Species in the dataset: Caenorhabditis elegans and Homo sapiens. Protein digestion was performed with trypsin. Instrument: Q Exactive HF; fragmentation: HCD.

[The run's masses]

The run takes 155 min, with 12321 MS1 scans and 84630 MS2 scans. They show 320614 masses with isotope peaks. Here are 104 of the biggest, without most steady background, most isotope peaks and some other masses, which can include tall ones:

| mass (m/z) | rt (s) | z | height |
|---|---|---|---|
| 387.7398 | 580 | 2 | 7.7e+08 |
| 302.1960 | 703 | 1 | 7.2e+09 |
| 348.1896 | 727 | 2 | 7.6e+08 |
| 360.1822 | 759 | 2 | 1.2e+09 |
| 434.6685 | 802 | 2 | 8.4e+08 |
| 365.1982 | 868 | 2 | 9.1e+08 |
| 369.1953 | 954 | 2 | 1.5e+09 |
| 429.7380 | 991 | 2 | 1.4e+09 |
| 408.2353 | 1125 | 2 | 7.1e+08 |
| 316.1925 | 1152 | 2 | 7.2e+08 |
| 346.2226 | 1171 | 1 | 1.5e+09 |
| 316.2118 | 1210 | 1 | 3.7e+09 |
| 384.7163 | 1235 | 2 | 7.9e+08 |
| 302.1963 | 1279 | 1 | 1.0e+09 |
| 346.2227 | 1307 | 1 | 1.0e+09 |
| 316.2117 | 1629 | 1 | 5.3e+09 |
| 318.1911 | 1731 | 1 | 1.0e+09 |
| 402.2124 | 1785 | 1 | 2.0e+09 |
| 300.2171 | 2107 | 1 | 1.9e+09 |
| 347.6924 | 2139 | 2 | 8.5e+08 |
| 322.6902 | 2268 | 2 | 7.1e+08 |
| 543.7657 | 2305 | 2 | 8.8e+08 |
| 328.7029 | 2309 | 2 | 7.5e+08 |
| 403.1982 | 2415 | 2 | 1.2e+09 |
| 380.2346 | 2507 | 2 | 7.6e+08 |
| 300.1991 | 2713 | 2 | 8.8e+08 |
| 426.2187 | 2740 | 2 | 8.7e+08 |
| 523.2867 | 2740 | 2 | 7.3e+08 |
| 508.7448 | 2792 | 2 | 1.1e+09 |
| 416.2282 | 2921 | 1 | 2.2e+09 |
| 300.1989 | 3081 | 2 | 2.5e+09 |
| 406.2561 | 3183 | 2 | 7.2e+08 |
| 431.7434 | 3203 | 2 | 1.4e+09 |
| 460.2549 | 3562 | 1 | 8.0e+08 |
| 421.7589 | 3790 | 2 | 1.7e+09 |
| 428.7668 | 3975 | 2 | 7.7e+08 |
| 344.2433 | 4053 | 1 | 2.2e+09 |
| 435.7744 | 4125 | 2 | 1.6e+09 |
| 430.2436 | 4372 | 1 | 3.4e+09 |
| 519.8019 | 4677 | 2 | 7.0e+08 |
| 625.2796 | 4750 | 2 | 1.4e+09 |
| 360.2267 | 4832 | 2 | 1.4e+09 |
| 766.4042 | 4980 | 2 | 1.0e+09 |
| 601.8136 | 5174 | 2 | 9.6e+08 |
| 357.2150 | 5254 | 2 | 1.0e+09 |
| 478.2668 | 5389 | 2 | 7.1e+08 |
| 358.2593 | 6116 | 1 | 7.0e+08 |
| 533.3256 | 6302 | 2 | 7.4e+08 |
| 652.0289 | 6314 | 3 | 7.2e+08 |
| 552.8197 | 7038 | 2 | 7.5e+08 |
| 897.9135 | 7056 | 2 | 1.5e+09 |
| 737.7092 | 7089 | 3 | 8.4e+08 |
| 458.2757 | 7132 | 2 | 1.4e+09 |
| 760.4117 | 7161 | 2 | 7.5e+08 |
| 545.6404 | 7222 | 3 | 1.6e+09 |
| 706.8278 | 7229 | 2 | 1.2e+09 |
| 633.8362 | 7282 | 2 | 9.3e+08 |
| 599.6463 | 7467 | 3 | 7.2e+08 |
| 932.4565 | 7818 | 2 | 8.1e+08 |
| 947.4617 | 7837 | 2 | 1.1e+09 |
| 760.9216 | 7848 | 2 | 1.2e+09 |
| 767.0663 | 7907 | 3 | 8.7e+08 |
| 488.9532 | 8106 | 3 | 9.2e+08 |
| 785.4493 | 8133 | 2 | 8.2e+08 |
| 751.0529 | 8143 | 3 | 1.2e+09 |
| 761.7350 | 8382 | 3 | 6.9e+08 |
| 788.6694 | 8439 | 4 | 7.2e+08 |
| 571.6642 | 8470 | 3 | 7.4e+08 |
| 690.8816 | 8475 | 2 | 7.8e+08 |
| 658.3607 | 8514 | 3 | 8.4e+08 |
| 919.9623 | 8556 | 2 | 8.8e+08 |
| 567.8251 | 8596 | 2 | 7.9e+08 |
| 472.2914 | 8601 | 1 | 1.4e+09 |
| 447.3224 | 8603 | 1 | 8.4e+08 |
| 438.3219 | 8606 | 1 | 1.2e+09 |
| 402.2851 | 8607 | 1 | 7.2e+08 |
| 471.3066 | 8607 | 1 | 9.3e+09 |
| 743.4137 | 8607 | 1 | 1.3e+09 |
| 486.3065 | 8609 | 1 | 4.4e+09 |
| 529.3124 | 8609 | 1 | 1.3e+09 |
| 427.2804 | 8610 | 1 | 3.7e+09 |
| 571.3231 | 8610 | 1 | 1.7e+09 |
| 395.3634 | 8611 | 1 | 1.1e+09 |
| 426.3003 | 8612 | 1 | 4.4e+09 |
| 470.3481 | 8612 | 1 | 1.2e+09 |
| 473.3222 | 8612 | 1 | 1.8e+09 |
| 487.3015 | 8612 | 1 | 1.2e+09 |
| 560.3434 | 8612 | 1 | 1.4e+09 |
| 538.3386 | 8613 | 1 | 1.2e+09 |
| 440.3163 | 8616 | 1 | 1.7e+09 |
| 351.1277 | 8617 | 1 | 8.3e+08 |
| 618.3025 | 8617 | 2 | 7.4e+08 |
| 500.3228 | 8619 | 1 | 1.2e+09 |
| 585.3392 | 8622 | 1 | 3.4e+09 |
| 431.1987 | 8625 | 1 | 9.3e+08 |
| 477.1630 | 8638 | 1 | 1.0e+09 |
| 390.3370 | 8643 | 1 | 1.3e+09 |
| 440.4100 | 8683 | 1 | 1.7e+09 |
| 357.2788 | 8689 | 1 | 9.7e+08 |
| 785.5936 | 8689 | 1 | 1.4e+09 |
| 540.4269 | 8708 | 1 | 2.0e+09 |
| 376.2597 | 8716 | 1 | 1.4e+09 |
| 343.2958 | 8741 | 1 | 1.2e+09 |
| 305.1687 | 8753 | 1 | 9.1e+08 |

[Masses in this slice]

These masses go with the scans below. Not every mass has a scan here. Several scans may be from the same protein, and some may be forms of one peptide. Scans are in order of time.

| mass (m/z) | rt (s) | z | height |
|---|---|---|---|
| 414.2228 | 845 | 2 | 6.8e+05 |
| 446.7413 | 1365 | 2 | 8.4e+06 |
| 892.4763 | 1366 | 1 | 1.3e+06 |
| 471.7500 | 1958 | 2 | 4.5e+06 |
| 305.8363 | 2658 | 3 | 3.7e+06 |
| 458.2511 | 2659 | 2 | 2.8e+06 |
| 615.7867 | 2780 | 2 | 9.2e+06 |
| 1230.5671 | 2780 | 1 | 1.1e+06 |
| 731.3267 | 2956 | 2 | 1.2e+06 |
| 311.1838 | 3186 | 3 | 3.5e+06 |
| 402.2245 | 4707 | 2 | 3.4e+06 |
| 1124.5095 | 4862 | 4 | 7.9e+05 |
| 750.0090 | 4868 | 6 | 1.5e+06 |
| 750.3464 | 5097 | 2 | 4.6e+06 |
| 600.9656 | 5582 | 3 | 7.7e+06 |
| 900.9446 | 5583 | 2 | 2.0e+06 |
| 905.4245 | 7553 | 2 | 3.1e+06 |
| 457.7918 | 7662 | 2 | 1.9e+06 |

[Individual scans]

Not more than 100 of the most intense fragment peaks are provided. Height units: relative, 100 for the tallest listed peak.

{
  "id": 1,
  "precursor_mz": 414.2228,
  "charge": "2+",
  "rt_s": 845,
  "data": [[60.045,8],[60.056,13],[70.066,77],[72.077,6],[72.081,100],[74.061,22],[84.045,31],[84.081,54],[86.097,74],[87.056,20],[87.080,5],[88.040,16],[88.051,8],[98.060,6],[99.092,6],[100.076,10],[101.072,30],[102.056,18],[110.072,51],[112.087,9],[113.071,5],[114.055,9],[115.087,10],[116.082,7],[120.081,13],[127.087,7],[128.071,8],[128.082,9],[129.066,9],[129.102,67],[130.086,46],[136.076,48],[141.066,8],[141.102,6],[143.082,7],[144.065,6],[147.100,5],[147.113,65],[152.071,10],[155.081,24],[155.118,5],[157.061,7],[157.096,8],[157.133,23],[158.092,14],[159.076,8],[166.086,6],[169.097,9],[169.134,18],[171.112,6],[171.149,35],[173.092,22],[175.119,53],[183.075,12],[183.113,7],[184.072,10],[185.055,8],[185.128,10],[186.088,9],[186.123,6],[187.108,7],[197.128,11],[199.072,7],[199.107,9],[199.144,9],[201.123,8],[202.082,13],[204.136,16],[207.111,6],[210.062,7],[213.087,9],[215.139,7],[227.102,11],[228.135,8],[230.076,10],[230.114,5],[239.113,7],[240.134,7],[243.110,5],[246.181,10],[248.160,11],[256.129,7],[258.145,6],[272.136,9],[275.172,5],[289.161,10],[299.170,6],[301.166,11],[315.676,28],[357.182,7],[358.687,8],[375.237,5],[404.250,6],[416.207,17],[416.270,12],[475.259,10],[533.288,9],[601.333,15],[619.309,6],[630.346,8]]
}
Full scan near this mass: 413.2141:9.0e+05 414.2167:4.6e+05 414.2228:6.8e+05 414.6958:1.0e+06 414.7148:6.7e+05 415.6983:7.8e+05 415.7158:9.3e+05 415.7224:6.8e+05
Peak labels: no ion series assigned
Assignment: no confident match

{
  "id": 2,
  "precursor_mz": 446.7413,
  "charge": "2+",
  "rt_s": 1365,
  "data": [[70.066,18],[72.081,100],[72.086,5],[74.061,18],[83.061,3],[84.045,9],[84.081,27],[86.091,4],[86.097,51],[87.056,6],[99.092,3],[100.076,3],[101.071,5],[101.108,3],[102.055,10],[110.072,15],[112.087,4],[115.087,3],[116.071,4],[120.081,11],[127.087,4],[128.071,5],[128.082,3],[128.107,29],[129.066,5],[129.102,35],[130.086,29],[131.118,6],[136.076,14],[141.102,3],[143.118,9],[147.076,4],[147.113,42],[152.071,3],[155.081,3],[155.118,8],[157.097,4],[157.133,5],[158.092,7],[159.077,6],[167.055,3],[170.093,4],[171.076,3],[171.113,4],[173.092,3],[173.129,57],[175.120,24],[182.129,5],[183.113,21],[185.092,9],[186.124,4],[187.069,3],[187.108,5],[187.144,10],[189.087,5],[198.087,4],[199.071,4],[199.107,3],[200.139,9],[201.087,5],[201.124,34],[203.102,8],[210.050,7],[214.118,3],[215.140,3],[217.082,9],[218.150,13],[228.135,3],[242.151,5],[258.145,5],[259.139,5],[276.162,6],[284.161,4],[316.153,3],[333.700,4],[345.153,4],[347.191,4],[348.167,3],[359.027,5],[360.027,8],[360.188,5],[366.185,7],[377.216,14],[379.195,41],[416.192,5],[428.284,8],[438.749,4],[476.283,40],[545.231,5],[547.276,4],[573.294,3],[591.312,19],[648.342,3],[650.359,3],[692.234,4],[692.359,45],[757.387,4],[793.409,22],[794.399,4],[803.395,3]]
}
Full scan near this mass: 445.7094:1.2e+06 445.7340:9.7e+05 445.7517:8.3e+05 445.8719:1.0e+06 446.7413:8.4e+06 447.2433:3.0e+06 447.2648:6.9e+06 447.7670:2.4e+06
Peak labels:
m/z 175.120: y1+
m/z 377.216: y3+
m/z 476.283: y4+
m/z 591.312: y5+
m/z 692.359: y6+
m/z 793.409: y7+
m/z 201.124: b2+
m/z 158.092: y1-NH3+
m/z 259.139: y2-NH3+
m/z 360.188: y3-NH3+
m/z 573.294: y5-H2O+
m/z 183.113: b2-H2O+
m/z 284.161: b3-H2O+
m/z 173.129: a2+
m/z 316.153: int TDV
m/z 72.081: Imm-V
m/z 74.061: Imm-T
m/z 112.087: Imm-R-NH3
Assignment: VTTDVTTR
Posterior probability: 99%

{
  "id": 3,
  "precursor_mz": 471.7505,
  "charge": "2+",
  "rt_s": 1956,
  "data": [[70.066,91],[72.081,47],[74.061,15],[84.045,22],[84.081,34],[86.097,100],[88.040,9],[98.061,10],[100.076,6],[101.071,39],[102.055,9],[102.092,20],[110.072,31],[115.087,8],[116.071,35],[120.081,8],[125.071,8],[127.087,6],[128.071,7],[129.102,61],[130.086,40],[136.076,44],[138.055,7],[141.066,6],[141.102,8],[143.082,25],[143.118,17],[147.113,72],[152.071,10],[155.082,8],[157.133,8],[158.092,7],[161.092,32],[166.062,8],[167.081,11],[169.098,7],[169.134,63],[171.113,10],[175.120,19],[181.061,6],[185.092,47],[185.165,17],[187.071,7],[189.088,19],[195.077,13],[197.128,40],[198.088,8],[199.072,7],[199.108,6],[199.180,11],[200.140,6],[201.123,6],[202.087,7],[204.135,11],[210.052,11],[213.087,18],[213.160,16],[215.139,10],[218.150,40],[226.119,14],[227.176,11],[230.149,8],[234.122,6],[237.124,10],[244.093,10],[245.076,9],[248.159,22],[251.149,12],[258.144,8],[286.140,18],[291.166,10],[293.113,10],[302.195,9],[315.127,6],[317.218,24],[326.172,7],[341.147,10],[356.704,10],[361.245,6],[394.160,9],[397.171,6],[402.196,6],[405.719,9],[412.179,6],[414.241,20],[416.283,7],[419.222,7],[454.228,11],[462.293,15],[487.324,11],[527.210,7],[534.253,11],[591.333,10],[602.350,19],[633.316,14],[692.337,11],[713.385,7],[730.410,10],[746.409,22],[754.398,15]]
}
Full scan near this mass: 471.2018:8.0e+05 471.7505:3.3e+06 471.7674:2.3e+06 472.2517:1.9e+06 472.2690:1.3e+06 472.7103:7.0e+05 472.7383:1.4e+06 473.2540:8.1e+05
Peak labels:
m/z 147.113: y1+
m/z 218.150: y2+
m/z 317.218: y3+
m/z 416.283: y4+
m/z 487.324: y5+
m/z 602.350: y6+
m/z 730.410: y7+
m/z 213.087: b2+
m/z 341.147: b3+
m/z 527.210: b5+
m/z 129.102: y1-H2O+
m/z 130.086: y1-NH3+
m/z 200.140: y2-H2O+
m/z 201.123: y2-NH3+
m/z 713.385: y7-NH3+
m/z 356.704: y7-H2O++
m/z 405.719: y8-NH3++
m/z 195.077: b2-H2O+
m/z 88.040: a1+
m/z 185.092: a2+
m/z 286.140: int DAV
m/z 412.179: int PQDA
m/z 70.066: Imm-P
m/z 72.081: Imm-V
m/z 84.045: Imm-Q-NH3
m/z 84.081: Imm-K-NH3
m/z 101.071: Imm-Q
Assignment: DPQDAVVAK
Posterior probability: 99%

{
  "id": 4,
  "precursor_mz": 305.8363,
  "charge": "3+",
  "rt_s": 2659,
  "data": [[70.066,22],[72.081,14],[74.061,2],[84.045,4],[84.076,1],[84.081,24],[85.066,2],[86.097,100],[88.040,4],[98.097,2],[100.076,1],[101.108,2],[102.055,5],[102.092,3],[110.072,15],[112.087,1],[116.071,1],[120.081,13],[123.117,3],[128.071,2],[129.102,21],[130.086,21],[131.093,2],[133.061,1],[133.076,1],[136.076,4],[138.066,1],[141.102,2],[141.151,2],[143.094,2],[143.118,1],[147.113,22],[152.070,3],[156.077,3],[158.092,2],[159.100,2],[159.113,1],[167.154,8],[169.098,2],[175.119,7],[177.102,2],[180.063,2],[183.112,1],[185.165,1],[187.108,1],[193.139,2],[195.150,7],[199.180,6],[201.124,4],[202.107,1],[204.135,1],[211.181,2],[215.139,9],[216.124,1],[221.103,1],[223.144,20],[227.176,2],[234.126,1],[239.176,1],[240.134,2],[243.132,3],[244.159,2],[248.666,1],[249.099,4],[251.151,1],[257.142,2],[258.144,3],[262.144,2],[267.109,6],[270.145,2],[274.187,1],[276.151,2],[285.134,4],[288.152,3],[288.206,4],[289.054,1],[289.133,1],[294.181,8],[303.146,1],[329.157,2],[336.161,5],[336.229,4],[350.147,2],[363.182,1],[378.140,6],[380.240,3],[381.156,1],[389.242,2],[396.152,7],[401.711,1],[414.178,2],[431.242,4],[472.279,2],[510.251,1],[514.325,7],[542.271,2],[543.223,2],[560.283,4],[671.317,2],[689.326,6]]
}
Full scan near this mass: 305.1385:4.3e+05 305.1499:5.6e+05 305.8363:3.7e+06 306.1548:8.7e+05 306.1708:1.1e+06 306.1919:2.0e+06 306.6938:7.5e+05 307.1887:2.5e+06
Peak labels:
m/z 147.113: y1+
m/z 74.061: y1++
m/z 294.181: y2+
m/z 431.242: y3+
m/z 216.124: y3++
m/z 560.283: y4+
m/z 689.326: y5+
m/z 401.711: y6++
m/z 227.176: b2+
m/z 129.102: y1-H2O+
m/z 130.086: y1-NH3+
m/z 542.271: y4-H2O+
m/z 671.317: y5-H2O+
m/z 336.161: y5-H2O++
m/z 199.180: a2+
m/z 215.139: int LE-CO
m/z 243.132: int LE
m/z 249.099: int EH-H2O
m/z 257.142: int HF-CO
m/z 267.109: int EH
m/z 285.134: int HF
m/z 378.140: int EEH-H2O
m/z 396.152: int EEH
m/z 414.178: int EHF
m/z 543.223: int EEHF
m/z 84.045: Imm-E-H2O
m/z 84.081: Imm-K-NH3
m/z 86.097: Imm-L/I
m/z 101.108: Imm-K
m/z 102.055: Imm-E
m/z 110.072: Imm-H
m/z 120.081: Imm-F
Assignment: LLEEHFK
Posterior probability: 99%

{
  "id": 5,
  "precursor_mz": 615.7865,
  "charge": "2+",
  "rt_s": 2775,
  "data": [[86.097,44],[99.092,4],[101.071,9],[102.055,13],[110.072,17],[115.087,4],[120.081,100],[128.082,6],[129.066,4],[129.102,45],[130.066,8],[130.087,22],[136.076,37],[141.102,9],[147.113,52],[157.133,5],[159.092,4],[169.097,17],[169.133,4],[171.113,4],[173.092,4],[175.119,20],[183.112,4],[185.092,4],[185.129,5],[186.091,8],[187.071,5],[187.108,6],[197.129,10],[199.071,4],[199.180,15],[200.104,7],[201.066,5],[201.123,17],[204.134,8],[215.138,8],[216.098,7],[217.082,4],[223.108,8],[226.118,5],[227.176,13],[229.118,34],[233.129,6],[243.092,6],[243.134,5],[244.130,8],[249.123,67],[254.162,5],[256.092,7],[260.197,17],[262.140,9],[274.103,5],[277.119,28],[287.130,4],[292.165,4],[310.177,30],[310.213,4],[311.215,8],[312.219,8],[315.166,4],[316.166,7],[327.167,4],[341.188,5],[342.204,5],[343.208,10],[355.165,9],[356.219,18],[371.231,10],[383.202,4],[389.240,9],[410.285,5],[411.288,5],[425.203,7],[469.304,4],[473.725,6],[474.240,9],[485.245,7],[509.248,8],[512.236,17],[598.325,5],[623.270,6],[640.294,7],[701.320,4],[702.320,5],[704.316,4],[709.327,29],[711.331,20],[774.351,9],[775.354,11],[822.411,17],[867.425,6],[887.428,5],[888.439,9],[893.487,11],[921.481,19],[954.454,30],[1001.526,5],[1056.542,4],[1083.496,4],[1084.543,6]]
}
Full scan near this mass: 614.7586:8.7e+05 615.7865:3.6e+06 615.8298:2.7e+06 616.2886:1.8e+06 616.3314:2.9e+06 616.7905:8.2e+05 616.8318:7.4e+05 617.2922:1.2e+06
Peak labels:
m/z 147.113: y1+
m/z 262.140: y2+
m/z 425.203: y3+
m/z 512.236: y4+
m/z 640.294: y5+
m/z 711.331: y6+
m/z 867.425: y8+
m/z 954.454: y9+
m/z 1083.496: y10+
m/z 277.119: b2+
m/z 129.102: y1-H2O+
m/z 130.087: y1-NH3+
m/z 244.130: y2-H2O+
m/z 623.270: y5-NH3+
m/z 701.320: b7-H2O+
m/z 249.123: a2+
m/z 256.092: int ESG-H2O
m/z 274.103: int ESG
m/z 315.166: int SGVA
m/z 101.071: Imm-Q
m/z 102.055: Imm-E
m/z 120.081: Imm-F
m/z 136.076: Imm-Y
Assignment: FESGVAQSYDK
Posterior probability: 99%
Likely co-fragmented peptide: VEIIANDQGNR (2+, m/z 614.82): y1+ 175.119, b2+ 229.118, b3+ 342.204, y4+ 474.240, y7+ 774.351, y8+ 887.428

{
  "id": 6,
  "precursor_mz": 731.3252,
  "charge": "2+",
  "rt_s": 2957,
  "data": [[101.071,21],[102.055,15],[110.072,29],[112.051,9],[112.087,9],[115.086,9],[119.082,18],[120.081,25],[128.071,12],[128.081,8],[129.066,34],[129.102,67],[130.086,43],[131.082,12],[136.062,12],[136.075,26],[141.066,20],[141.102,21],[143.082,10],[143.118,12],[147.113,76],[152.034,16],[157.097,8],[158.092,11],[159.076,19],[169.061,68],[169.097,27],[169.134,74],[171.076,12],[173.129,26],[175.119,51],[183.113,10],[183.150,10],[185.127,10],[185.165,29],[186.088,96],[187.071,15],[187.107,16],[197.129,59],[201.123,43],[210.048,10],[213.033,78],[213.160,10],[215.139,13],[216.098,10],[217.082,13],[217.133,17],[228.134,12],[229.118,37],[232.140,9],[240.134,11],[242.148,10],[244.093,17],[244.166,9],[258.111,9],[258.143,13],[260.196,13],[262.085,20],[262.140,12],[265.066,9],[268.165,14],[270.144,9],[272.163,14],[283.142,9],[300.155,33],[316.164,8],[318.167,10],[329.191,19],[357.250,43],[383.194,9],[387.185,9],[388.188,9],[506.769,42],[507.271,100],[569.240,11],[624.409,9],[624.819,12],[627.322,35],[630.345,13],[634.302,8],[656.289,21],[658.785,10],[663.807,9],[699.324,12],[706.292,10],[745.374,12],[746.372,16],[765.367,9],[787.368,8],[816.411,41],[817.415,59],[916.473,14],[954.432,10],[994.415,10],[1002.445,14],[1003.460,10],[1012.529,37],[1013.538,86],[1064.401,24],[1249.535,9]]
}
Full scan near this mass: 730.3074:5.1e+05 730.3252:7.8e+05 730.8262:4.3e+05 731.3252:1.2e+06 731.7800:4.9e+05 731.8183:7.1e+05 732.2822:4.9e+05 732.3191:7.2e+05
Peak labels:
m/z 175.119: y1+
m/z 232.140: y2+
m/z 329.191: y3+
m/z 627.322: y6+
m/z 169.097: b2+
m/z 316.164: b3+
m/z 158.092: y1-NH3+
m/z 954.432: y9-CH4SO+
m/z 141.102: a2+
m/z 699.324: prec-CH4SO++
m/z 101.071: Imm-Q
m/z 102.055: Imm-E
m/z 112.087: Imm-R-NH3
m/z 120.081: Imm-F
Assignment: APFQDEM[Oxidation]PSNPGR
Posterior probability: 90%

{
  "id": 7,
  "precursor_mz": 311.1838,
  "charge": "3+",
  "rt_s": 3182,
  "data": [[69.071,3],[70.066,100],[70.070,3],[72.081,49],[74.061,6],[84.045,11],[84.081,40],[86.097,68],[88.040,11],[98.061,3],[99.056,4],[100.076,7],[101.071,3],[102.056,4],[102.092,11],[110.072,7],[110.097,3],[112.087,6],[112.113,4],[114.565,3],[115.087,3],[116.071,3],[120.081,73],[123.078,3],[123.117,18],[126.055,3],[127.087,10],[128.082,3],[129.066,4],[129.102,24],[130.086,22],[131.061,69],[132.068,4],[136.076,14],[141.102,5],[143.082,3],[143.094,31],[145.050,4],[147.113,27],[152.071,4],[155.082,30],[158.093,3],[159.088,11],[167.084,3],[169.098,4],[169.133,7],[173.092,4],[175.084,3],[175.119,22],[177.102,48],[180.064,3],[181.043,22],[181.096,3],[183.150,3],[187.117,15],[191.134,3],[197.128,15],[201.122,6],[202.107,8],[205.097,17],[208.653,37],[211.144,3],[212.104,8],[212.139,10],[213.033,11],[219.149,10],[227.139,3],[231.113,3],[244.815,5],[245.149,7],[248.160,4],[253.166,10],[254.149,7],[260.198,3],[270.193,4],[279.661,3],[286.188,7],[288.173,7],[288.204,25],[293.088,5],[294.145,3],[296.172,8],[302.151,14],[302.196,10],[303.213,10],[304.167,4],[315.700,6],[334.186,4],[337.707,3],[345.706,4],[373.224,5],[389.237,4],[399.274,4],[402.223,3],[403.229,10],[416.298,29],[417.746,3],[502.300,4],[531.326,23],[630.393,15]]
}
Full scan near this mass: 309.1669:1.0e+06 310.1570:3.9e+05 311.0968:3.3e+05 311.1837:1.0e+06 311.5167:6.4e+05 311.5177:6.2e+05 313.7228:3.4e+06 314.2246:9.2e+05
Peak labels:
m/z 147.113: y1+
m/z 74.061: y1++
m/z 303.213: y2+
m/z 416.298: y3+
m/z 208.653: y3++
m/z 531.326: y4+
m/z 630.393: y5+
m/z 315.700: y5++
m/z 389.237: y6++
m/z 417.746: y7++
m/z 155.082: b2+
m/z 302.151: b3+
m/z 129.102: y1-H2O+
m/z 130.086: y1-NH3+
m/z 286.188: y2-NH3+
m/z 399.274: y3-NH3+
m/z 127.087: a2+
m/z 177.102: int GF-CO
m/z 205.097: int GF
m/z 270.193: int LR
m/z 304.167: int GFV
m/z 70.066: Imm-P
m/z 72.081: Imm-V
m/z 84.081: Imm-K-NH3
m/z 86.097: Imm-L/I
m/z 88.040: Imm-D
m/z 112.087: Imm-R-NH3
m/z 120.081: Imm-F
Assignment: PGFVDLRK
Posterior probability: 99%

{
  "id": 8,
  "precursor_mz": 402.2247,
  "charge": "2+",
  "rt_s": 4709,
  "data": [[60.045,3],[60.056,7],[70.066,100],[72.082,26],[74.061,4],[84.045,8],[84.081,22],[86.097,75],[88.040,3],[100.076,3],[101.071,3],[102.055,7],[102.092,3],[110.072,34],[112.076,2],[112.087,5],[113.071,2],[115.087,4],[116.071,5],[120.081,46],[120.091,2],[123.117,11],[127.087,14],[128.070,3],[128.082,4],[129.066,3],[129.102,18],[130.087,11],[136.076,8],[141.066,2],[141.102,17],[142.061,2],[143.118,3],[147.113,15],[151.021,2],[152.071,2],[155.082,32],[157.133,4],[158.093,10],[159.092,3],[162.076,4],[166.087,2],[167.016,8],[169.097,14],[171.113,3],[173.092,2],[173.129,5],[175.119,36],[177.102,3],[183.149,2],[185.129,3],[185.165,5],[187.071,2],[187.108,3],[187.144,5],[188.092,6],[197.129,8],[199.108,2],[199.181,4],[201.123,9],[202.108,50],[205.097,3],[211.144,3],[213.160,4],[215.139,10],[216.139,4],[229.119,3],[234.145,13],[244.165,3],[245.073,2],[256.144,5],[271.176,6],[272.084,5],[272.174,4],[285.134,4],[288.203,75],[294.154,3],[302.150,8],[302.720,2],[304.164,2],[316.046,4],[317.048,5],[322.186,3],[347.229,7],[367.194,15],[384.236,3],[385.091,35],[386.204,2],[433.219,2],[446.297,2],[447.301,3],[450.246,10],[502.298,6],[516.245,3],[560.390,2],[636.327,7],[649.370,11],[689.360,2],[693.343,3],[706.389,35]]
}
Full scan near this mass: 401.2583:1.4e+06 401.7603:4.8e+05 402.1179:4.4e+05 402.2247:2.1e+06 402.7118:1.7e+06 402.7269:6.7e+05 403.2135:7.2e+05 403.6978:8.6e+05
Relative to scan 7, the neutral mass is about 128.09 Da lighter. Recurring here: scan 7's b2+ and b3+. Moved by the same mass: that scan's y2+ to 175.119 (y1+ here), y3+ to 288.203 (y2+ here), y5+ to 502.298 (y4+ here).
Peak labels:
m/z 175.119: y1+
m/z 288.203: y2+
m/z 502.298: y4+
m/z 649.370: y5+
m/z 706.389: y6+
m/z 155.082: b2+
m/z 302.150: b3+
m/z 516.245: b5+
m/z 158.093: y1-NH3+
m/z 271.176: y2-NH3+
m/z 386.204: y3-NH3+
m/z 689.360: y6-NH3+
m/z 127.087: a2+
m/z 177.102: int GF-CO
m/z 201.123: int DL-CO
m/z 205.097: int GF
m/z 229.119: int DL
m/z 304.164: int GFV
m/z 70.066: Imm-P
m/z 72.082: Imm-V
m/z 86.097: Imm-L/I
m/z 88.040: Imm-D
m/z 112.087: Imm-R-NH3
m/z 120.081: Imm-F
Assignment: PGFVDLR
Posterior probability: 95%

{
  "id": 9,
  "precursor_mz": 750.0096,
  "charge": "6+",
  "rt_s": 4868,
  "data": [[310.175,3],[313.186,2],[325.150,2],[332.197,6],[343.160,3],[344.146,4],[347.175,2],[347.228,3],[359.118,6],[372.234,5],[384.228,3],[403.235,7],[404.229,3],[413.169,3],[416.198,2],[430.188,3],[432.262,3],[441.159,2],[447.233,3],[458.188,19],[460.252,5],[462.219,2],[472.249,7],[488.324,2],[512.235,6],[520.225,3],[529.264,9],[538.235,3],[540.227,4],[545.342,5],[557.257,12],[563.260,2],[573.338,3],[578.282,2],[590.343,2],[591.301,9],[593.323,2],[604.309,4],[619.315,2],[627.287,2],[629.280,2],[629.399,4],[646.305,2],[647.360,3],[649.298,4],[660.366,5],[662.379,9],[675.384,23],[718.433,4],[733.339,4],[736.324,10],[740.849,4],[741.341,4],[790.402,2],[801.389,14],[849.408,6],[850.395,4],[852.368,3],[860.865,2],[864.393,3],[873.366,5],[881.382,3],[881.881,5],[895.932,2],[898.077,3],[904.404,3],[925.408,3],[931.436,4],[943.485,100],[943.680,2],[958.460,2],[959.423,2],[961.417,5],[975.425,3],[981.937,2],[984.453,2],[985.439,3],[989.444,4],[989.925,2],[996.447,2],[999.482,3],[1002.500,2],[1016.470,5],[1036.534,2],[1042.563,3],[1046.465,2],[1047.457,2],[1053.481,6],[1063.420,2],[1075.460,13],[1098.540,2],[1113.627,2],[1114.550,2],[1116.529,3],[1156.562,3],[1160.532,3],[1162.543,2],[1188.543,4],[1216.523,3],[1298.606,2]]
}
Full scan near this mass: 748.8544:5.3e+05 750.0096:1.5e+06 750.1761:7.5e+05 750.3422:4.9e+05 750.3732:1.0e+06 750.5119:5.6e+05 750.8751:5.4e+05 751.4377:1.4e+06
Peak labels:
m/z 310.175: y2+
m/z 447.233: y3+
m/z 649.298: y5+
m/z 325.150: y5++
m/z 736.324: y6+
m/z 849.408: y7+
m/z 996.447: y8+
m/z 1053.481: y9+
m/z 1216.523: y10+
m/z 904.404: b8+
m/z 961.417: b9+
m/z 1075.460: b10+
m/z 538.235: b10++
m/z 1188.543: b11+
m/z 416.198: y7-H2O++
m/z 1162.543: b22-NH3++
Assignment: TTTVRDDDGNIISQSQTISHGNPHETDTEQYGM[Oxidation]ISSDHYK picked at isotope +1
Posterior probability: 85%

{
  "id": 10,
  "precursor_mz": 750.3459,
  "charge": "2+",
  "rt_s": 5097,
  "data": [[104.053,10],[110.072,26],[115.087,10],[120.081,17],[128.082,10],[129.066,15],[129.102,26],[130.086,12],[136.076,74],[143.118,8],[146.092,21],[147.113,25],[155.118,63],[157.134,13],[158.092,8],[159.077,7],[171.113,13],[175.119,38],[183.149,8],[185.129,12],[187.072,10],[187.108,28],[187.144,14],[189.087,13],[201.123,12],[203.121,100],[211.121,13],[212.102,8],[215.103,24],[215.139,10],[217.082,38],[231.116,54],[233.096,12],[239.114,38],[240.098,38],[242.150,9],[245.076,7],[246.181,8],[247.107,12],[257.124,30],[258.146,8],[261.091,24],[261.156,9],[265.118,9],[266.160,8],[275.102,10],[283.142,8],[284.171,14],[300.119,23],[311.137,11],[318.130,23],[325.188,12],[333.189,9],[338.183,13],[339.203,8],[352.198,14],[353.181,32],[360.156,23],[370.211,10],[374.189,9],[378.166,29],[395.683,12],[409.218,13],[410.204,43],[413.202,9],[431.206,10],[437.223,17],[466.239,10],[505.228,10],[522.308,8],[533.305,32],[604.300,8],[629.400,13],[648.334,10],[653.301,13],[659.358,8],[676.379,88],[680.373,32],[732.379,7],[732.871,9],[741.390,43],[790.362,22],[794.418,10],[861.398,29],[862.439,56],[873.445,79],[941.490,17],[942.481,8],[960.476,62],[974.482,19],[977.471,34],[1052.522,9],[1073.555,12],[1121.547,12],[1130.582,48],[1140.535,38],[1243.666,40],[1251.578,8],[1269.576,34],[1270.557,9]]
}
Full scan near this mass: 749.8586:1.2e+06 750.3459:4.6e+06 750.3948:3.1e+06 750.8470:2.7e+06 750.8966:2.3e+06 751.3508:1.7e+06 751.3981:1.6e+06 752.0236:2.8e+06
Peak labels:
m/z 175.119: y1+
m/z 338.183: y2+
m/z 466.239: y3+
m/z 676.379: y5+
m/z 862.439: y7+
m/z 977.471: y8+
m/z 1140.535: y9+
m/z 1269.576: y10+
m/z 231.116: b2+
m/z 360.156: b3+
m/z 158.092: y1-NH3+
m/z 659.358: y5-NH3+
m/z 203.121: a2+
m/z 339.203: int PIQ
m/z 104.053: Imm-M
m/z 136.076: Imm-Y
Assignment: VMEYDGEPIQYR
Posterior probability: 99%

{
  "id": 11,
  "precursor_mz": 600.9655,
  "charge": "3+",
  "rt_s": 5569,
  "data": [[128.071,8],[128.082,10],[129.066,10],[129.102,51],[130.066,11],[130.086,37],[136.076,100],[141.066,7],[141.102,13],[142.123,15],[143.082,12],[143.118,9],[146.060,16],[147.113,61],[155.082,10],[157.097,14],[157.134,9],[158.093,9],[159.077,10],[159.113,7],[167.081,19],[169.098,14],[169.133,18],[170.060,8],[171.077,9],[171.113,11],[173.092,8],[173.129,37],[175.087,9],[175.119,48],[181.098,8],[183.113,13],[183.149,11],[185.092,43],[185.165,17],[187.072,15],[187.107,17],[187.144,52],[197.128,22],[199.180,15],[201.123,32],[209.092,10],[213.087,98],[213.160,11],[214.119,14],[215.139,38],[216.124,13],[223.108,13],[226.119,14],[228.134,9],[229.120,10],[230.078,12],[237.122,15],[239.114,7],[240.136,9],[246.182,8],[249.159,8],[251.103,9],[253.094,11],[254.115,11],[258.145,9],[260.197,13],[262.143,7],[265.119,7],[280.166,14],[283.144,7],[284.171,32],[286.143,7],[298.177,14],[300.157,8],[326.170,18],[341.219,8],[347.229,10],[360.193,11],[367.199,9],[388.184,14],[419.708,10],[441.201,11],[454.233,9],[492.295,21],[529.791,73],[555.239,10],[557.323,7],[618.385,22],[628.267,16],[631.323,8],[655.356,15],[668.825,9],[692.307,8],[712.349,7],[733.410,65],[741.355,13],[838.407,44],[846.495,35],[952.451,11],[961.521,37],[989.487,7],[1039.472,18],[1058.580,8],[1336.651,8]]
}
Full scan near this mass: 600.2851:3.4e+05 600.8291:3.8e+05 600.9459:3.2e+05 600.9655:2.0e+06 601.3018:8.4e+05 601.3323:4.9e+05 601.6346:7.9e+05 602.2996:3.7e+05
Peak labels:
m/z 147.113: y1+
m/z 284.171: y2+
m/z 628.267: y5+
m/z 741.355: y6+
m/z 838.407: y7+
m/z 419.708: y7++
m/z 952.451: y8+
m/z 1039.472: y9+
m/z 1336.651: y12+
m/z 668.825: y12++
m/z 712.349: y13++
m/z 215.139: b2+
m/z 129.102: y1-H2O+
m/z 130.086: y1-NH3+
m/z 197.128: b2-H2O+
m/z 360.193: b3-H2O+
m/z 187.144: a2+
m/z 280.166: int PSL-H2O
m/z 298.177: int PSL
m/z 555.239: int PLNDD
m/z 136.076: Imm-Y
Assignment: ITYSPSLSNPLNDDHK
Posterior probability: 99%

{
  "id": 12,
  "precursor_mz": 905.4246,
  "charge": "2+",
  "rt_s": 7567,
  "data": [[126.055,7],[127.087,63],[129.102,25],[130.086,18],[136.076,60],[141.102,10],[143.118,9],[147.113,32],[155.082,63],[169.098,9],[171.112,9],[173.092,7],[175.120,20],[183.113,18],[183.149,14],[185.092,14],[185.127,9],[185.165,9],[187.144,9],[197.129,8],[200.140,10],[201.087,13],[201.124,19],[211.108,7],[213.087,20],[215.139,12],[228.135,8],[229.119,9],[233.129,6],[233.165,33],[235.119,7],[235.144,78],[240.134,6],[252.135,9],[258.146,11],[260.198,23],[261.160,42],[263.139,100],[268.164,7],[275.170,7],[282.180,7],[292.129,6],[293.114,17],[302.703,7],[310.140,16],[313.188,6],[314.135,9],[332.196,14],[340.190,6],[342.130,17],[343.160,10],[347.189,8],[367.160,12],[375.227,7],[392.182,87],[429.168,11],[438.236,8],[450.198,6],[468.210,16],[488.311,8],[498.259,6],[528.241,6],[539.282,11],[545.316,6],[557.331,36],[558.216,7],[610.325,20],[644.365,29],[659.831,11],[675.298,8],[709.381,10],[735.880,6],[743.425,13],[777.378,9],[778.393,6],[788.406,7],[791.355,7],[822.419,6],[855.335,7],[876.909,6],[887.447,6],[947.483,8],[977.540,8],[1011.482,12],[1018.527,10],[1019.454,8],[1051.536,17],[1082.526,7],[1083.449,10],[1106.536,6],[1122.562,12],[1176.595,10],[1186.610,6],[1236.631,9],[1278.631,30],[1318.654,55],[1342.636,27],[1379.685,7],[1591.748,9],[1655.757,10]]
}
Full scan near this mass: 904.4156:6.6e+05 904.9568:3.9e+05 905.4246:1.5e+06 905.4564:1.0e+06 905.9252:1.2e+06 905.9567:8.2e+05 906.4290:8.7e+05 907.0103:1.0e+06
Peak labels:
m/z 147.113: y1+
m/z 260.198: y2+
m/z 375.227: y3+
m/z 488.311: y4+
m/z 1011.482: y9+
m/z 1082.526: y10+
m/z 1342.636: y12+
m/z 1655.757: y15+
m/z 876.909: y16++
m/z 155.082: b2+
m/z 252.135: b3+
m/z 367.160: b4+
m/z 468.210: b5+
m/z 129.102: y1-H2O+
m/z 130.086: y1-NH3+
m/z 947.483: y9-CH4SO+
m/z 1018.527: y10-CH4SO+
m/z 1278.631: y12-CH4SO+
m/z 1379.685: y13-CH4SO+
m/z 450.198: b5-H2O+
m/z 127.087: a2+
m/z 292.129: int YAG
m/z 310.140: int PPD
m/z 314.135: int PDT
m/z 136.076: Imm-Y
Assignment: GPPDTPYAGGM[Oxidation]FDLDIK
Posterior probability: 99%
Likely co-fragmented peptide: FLAAGLNADNLVATYQK (2+, m/z 904.98): b2+ 261.160, y2+ 275.170, b3+ 332.196, y3+ 438.236, y4+ 539.282, y5+ 610.325, y11+ 1236.631

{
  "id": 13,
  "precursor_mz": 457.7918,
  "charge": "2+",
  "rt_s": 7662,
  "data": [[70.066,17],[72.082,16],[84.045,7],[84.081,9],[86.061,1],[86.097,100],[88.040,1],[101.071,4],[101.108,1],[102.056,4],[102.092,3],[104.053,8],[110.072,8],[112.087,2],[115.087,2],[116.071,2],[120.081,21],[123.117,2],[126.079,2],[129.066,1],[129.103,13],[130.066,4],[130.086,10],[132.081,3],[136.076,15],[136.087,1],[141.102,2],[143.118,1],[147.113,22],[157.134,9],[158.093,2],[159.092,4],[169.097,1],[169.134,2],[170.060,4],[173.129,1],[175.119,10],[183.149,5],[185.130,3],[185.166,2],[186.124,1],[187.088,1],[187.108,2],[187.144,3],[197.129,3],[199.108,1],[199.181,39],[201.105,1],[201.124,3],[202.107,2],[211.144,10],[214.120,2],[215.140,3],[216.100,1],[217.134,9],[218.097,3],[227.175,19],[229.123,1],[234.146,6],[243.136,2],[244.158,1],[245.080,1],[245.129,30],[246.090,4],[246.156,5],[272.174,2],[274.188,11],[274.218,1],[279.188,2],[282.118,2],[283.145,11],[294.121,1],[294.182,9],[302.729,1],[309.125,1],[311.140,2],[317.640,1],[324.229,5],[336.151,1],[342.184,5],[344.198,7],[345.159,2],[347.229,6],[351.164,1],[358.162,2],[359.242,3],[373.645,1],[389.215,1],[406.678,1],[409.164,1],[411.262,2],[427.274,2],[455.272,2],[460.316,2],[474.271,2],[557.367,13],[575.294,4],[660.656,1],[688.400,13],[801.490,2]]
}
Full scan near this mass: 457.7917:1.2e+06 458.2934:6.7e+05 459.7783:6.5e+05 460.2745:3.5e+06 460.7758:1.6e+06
Peak labels:
m/z 147.113: y1+
m/z 234.146: y2+
m/z 347.229: y3+
m/z 460.316: y4+
m/z 557.367: y5+
m/z 279.188: y5++
m/z 688.400: y6+
m/z 801.490: y7+
m/z 227.175: b2+
m/z 455.272: b4+
m/z 129.103: y1-H2O+
m/z 130.086: y1-NH3+
m/z 199.181: a2+
m/z 427.274: a4+
m/z 173.129: int LS-CO
m/z 183.149: int PL-CO
m/z 201.124: int LS
m/z 211.144: int PL
m/z 324.229: int PLL
m/z 342.184: int LMP
m/z 411.262: int PLLS
m/z 70.066: Imm-P
m/z 84.081: Imm-K-NH3
m/z 86.097: Imm-L/I
m/z 101.108: Imm-K
m/z 104.053: Imm-M
Assignment: LLMPLLSK
Posterior probability: 99%

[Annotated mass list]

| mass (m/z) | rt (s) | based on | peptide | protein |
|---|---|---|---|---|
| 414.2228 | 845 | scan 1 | unknown | - |
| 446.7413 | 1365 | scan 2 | VTTDVTTR | mup-4 |
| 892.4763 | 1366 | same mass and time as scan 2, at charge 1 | VTTDVTTR | mup-4 |
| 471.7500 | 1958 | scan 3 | DPQDAVVAK | ubc-20 |
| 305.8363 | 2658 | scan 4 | LLEEHFK | Armadillo-type protein (H2KMK6) |
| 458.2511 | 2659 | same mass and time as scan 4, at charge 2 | LLEEHFK | Armadillo-type protein (H2KMK6) |
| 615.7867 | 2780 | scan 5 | FESGVAQSYDK | mup-4 |
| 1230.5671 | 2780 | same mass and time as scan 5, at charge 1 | FESGVAQSYDK | mup-4 |
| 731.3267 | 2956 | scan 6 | APFQDEM[Oxidation]PSNPGR | mup-4 |
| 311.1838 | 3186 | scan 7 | PGFVDLRK | mup-4 |
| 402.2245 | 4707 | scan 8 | PGFVDLR | mup-4 |
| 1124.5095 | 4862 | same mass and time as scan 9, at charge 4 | TTTVRDDDGNIISQSQTISHGNPHETDTEQYGM[Oxidation]ISSDHYK picked at isotope +1 | mup-4 |
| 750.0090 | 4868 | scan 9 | TTTVRDDDGNIISQSQTISHGNPHETDTEQYGM[Oxidation]ISSDHYK picked at isotope +1 | mup-4 |
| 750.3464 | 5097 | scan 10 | VMEYDGEPIQYR | mup-4 |
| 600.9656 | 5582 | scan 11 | ITYSPSLSNPLNDDHK | mup-4 |
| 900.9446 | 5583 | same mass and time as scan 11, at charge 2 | ITYSPSLSNPLNDDHK | mup-4 |
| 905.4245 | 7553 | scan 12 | GPPDTPYAGGM[Oxidation]FDLDIK | ubc-20 |
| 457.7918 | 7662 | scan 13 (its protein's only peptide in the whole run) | LLMPLLSK | twk-8 (rests on one peptide) |

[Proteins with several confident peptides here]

- Scans 2, 5, 6, 7, 8, 9, 10 and 11: 8 peptides of Transmembrane matrix receptor MUP-4 (mup-4, Q21281). These scans cover residues 1200-1212, 1332-1343, 1513-1528, 1534-1544, 1746-1753, 1957-1964 and 1968-2007 of its 2104 residues.
- Scans 3 and 12: 2 peptides of UBC core domain-containing protein (ubc-20, Q9TZ69). These scans cover residues 45-61 and 124-132 of its 199 residues.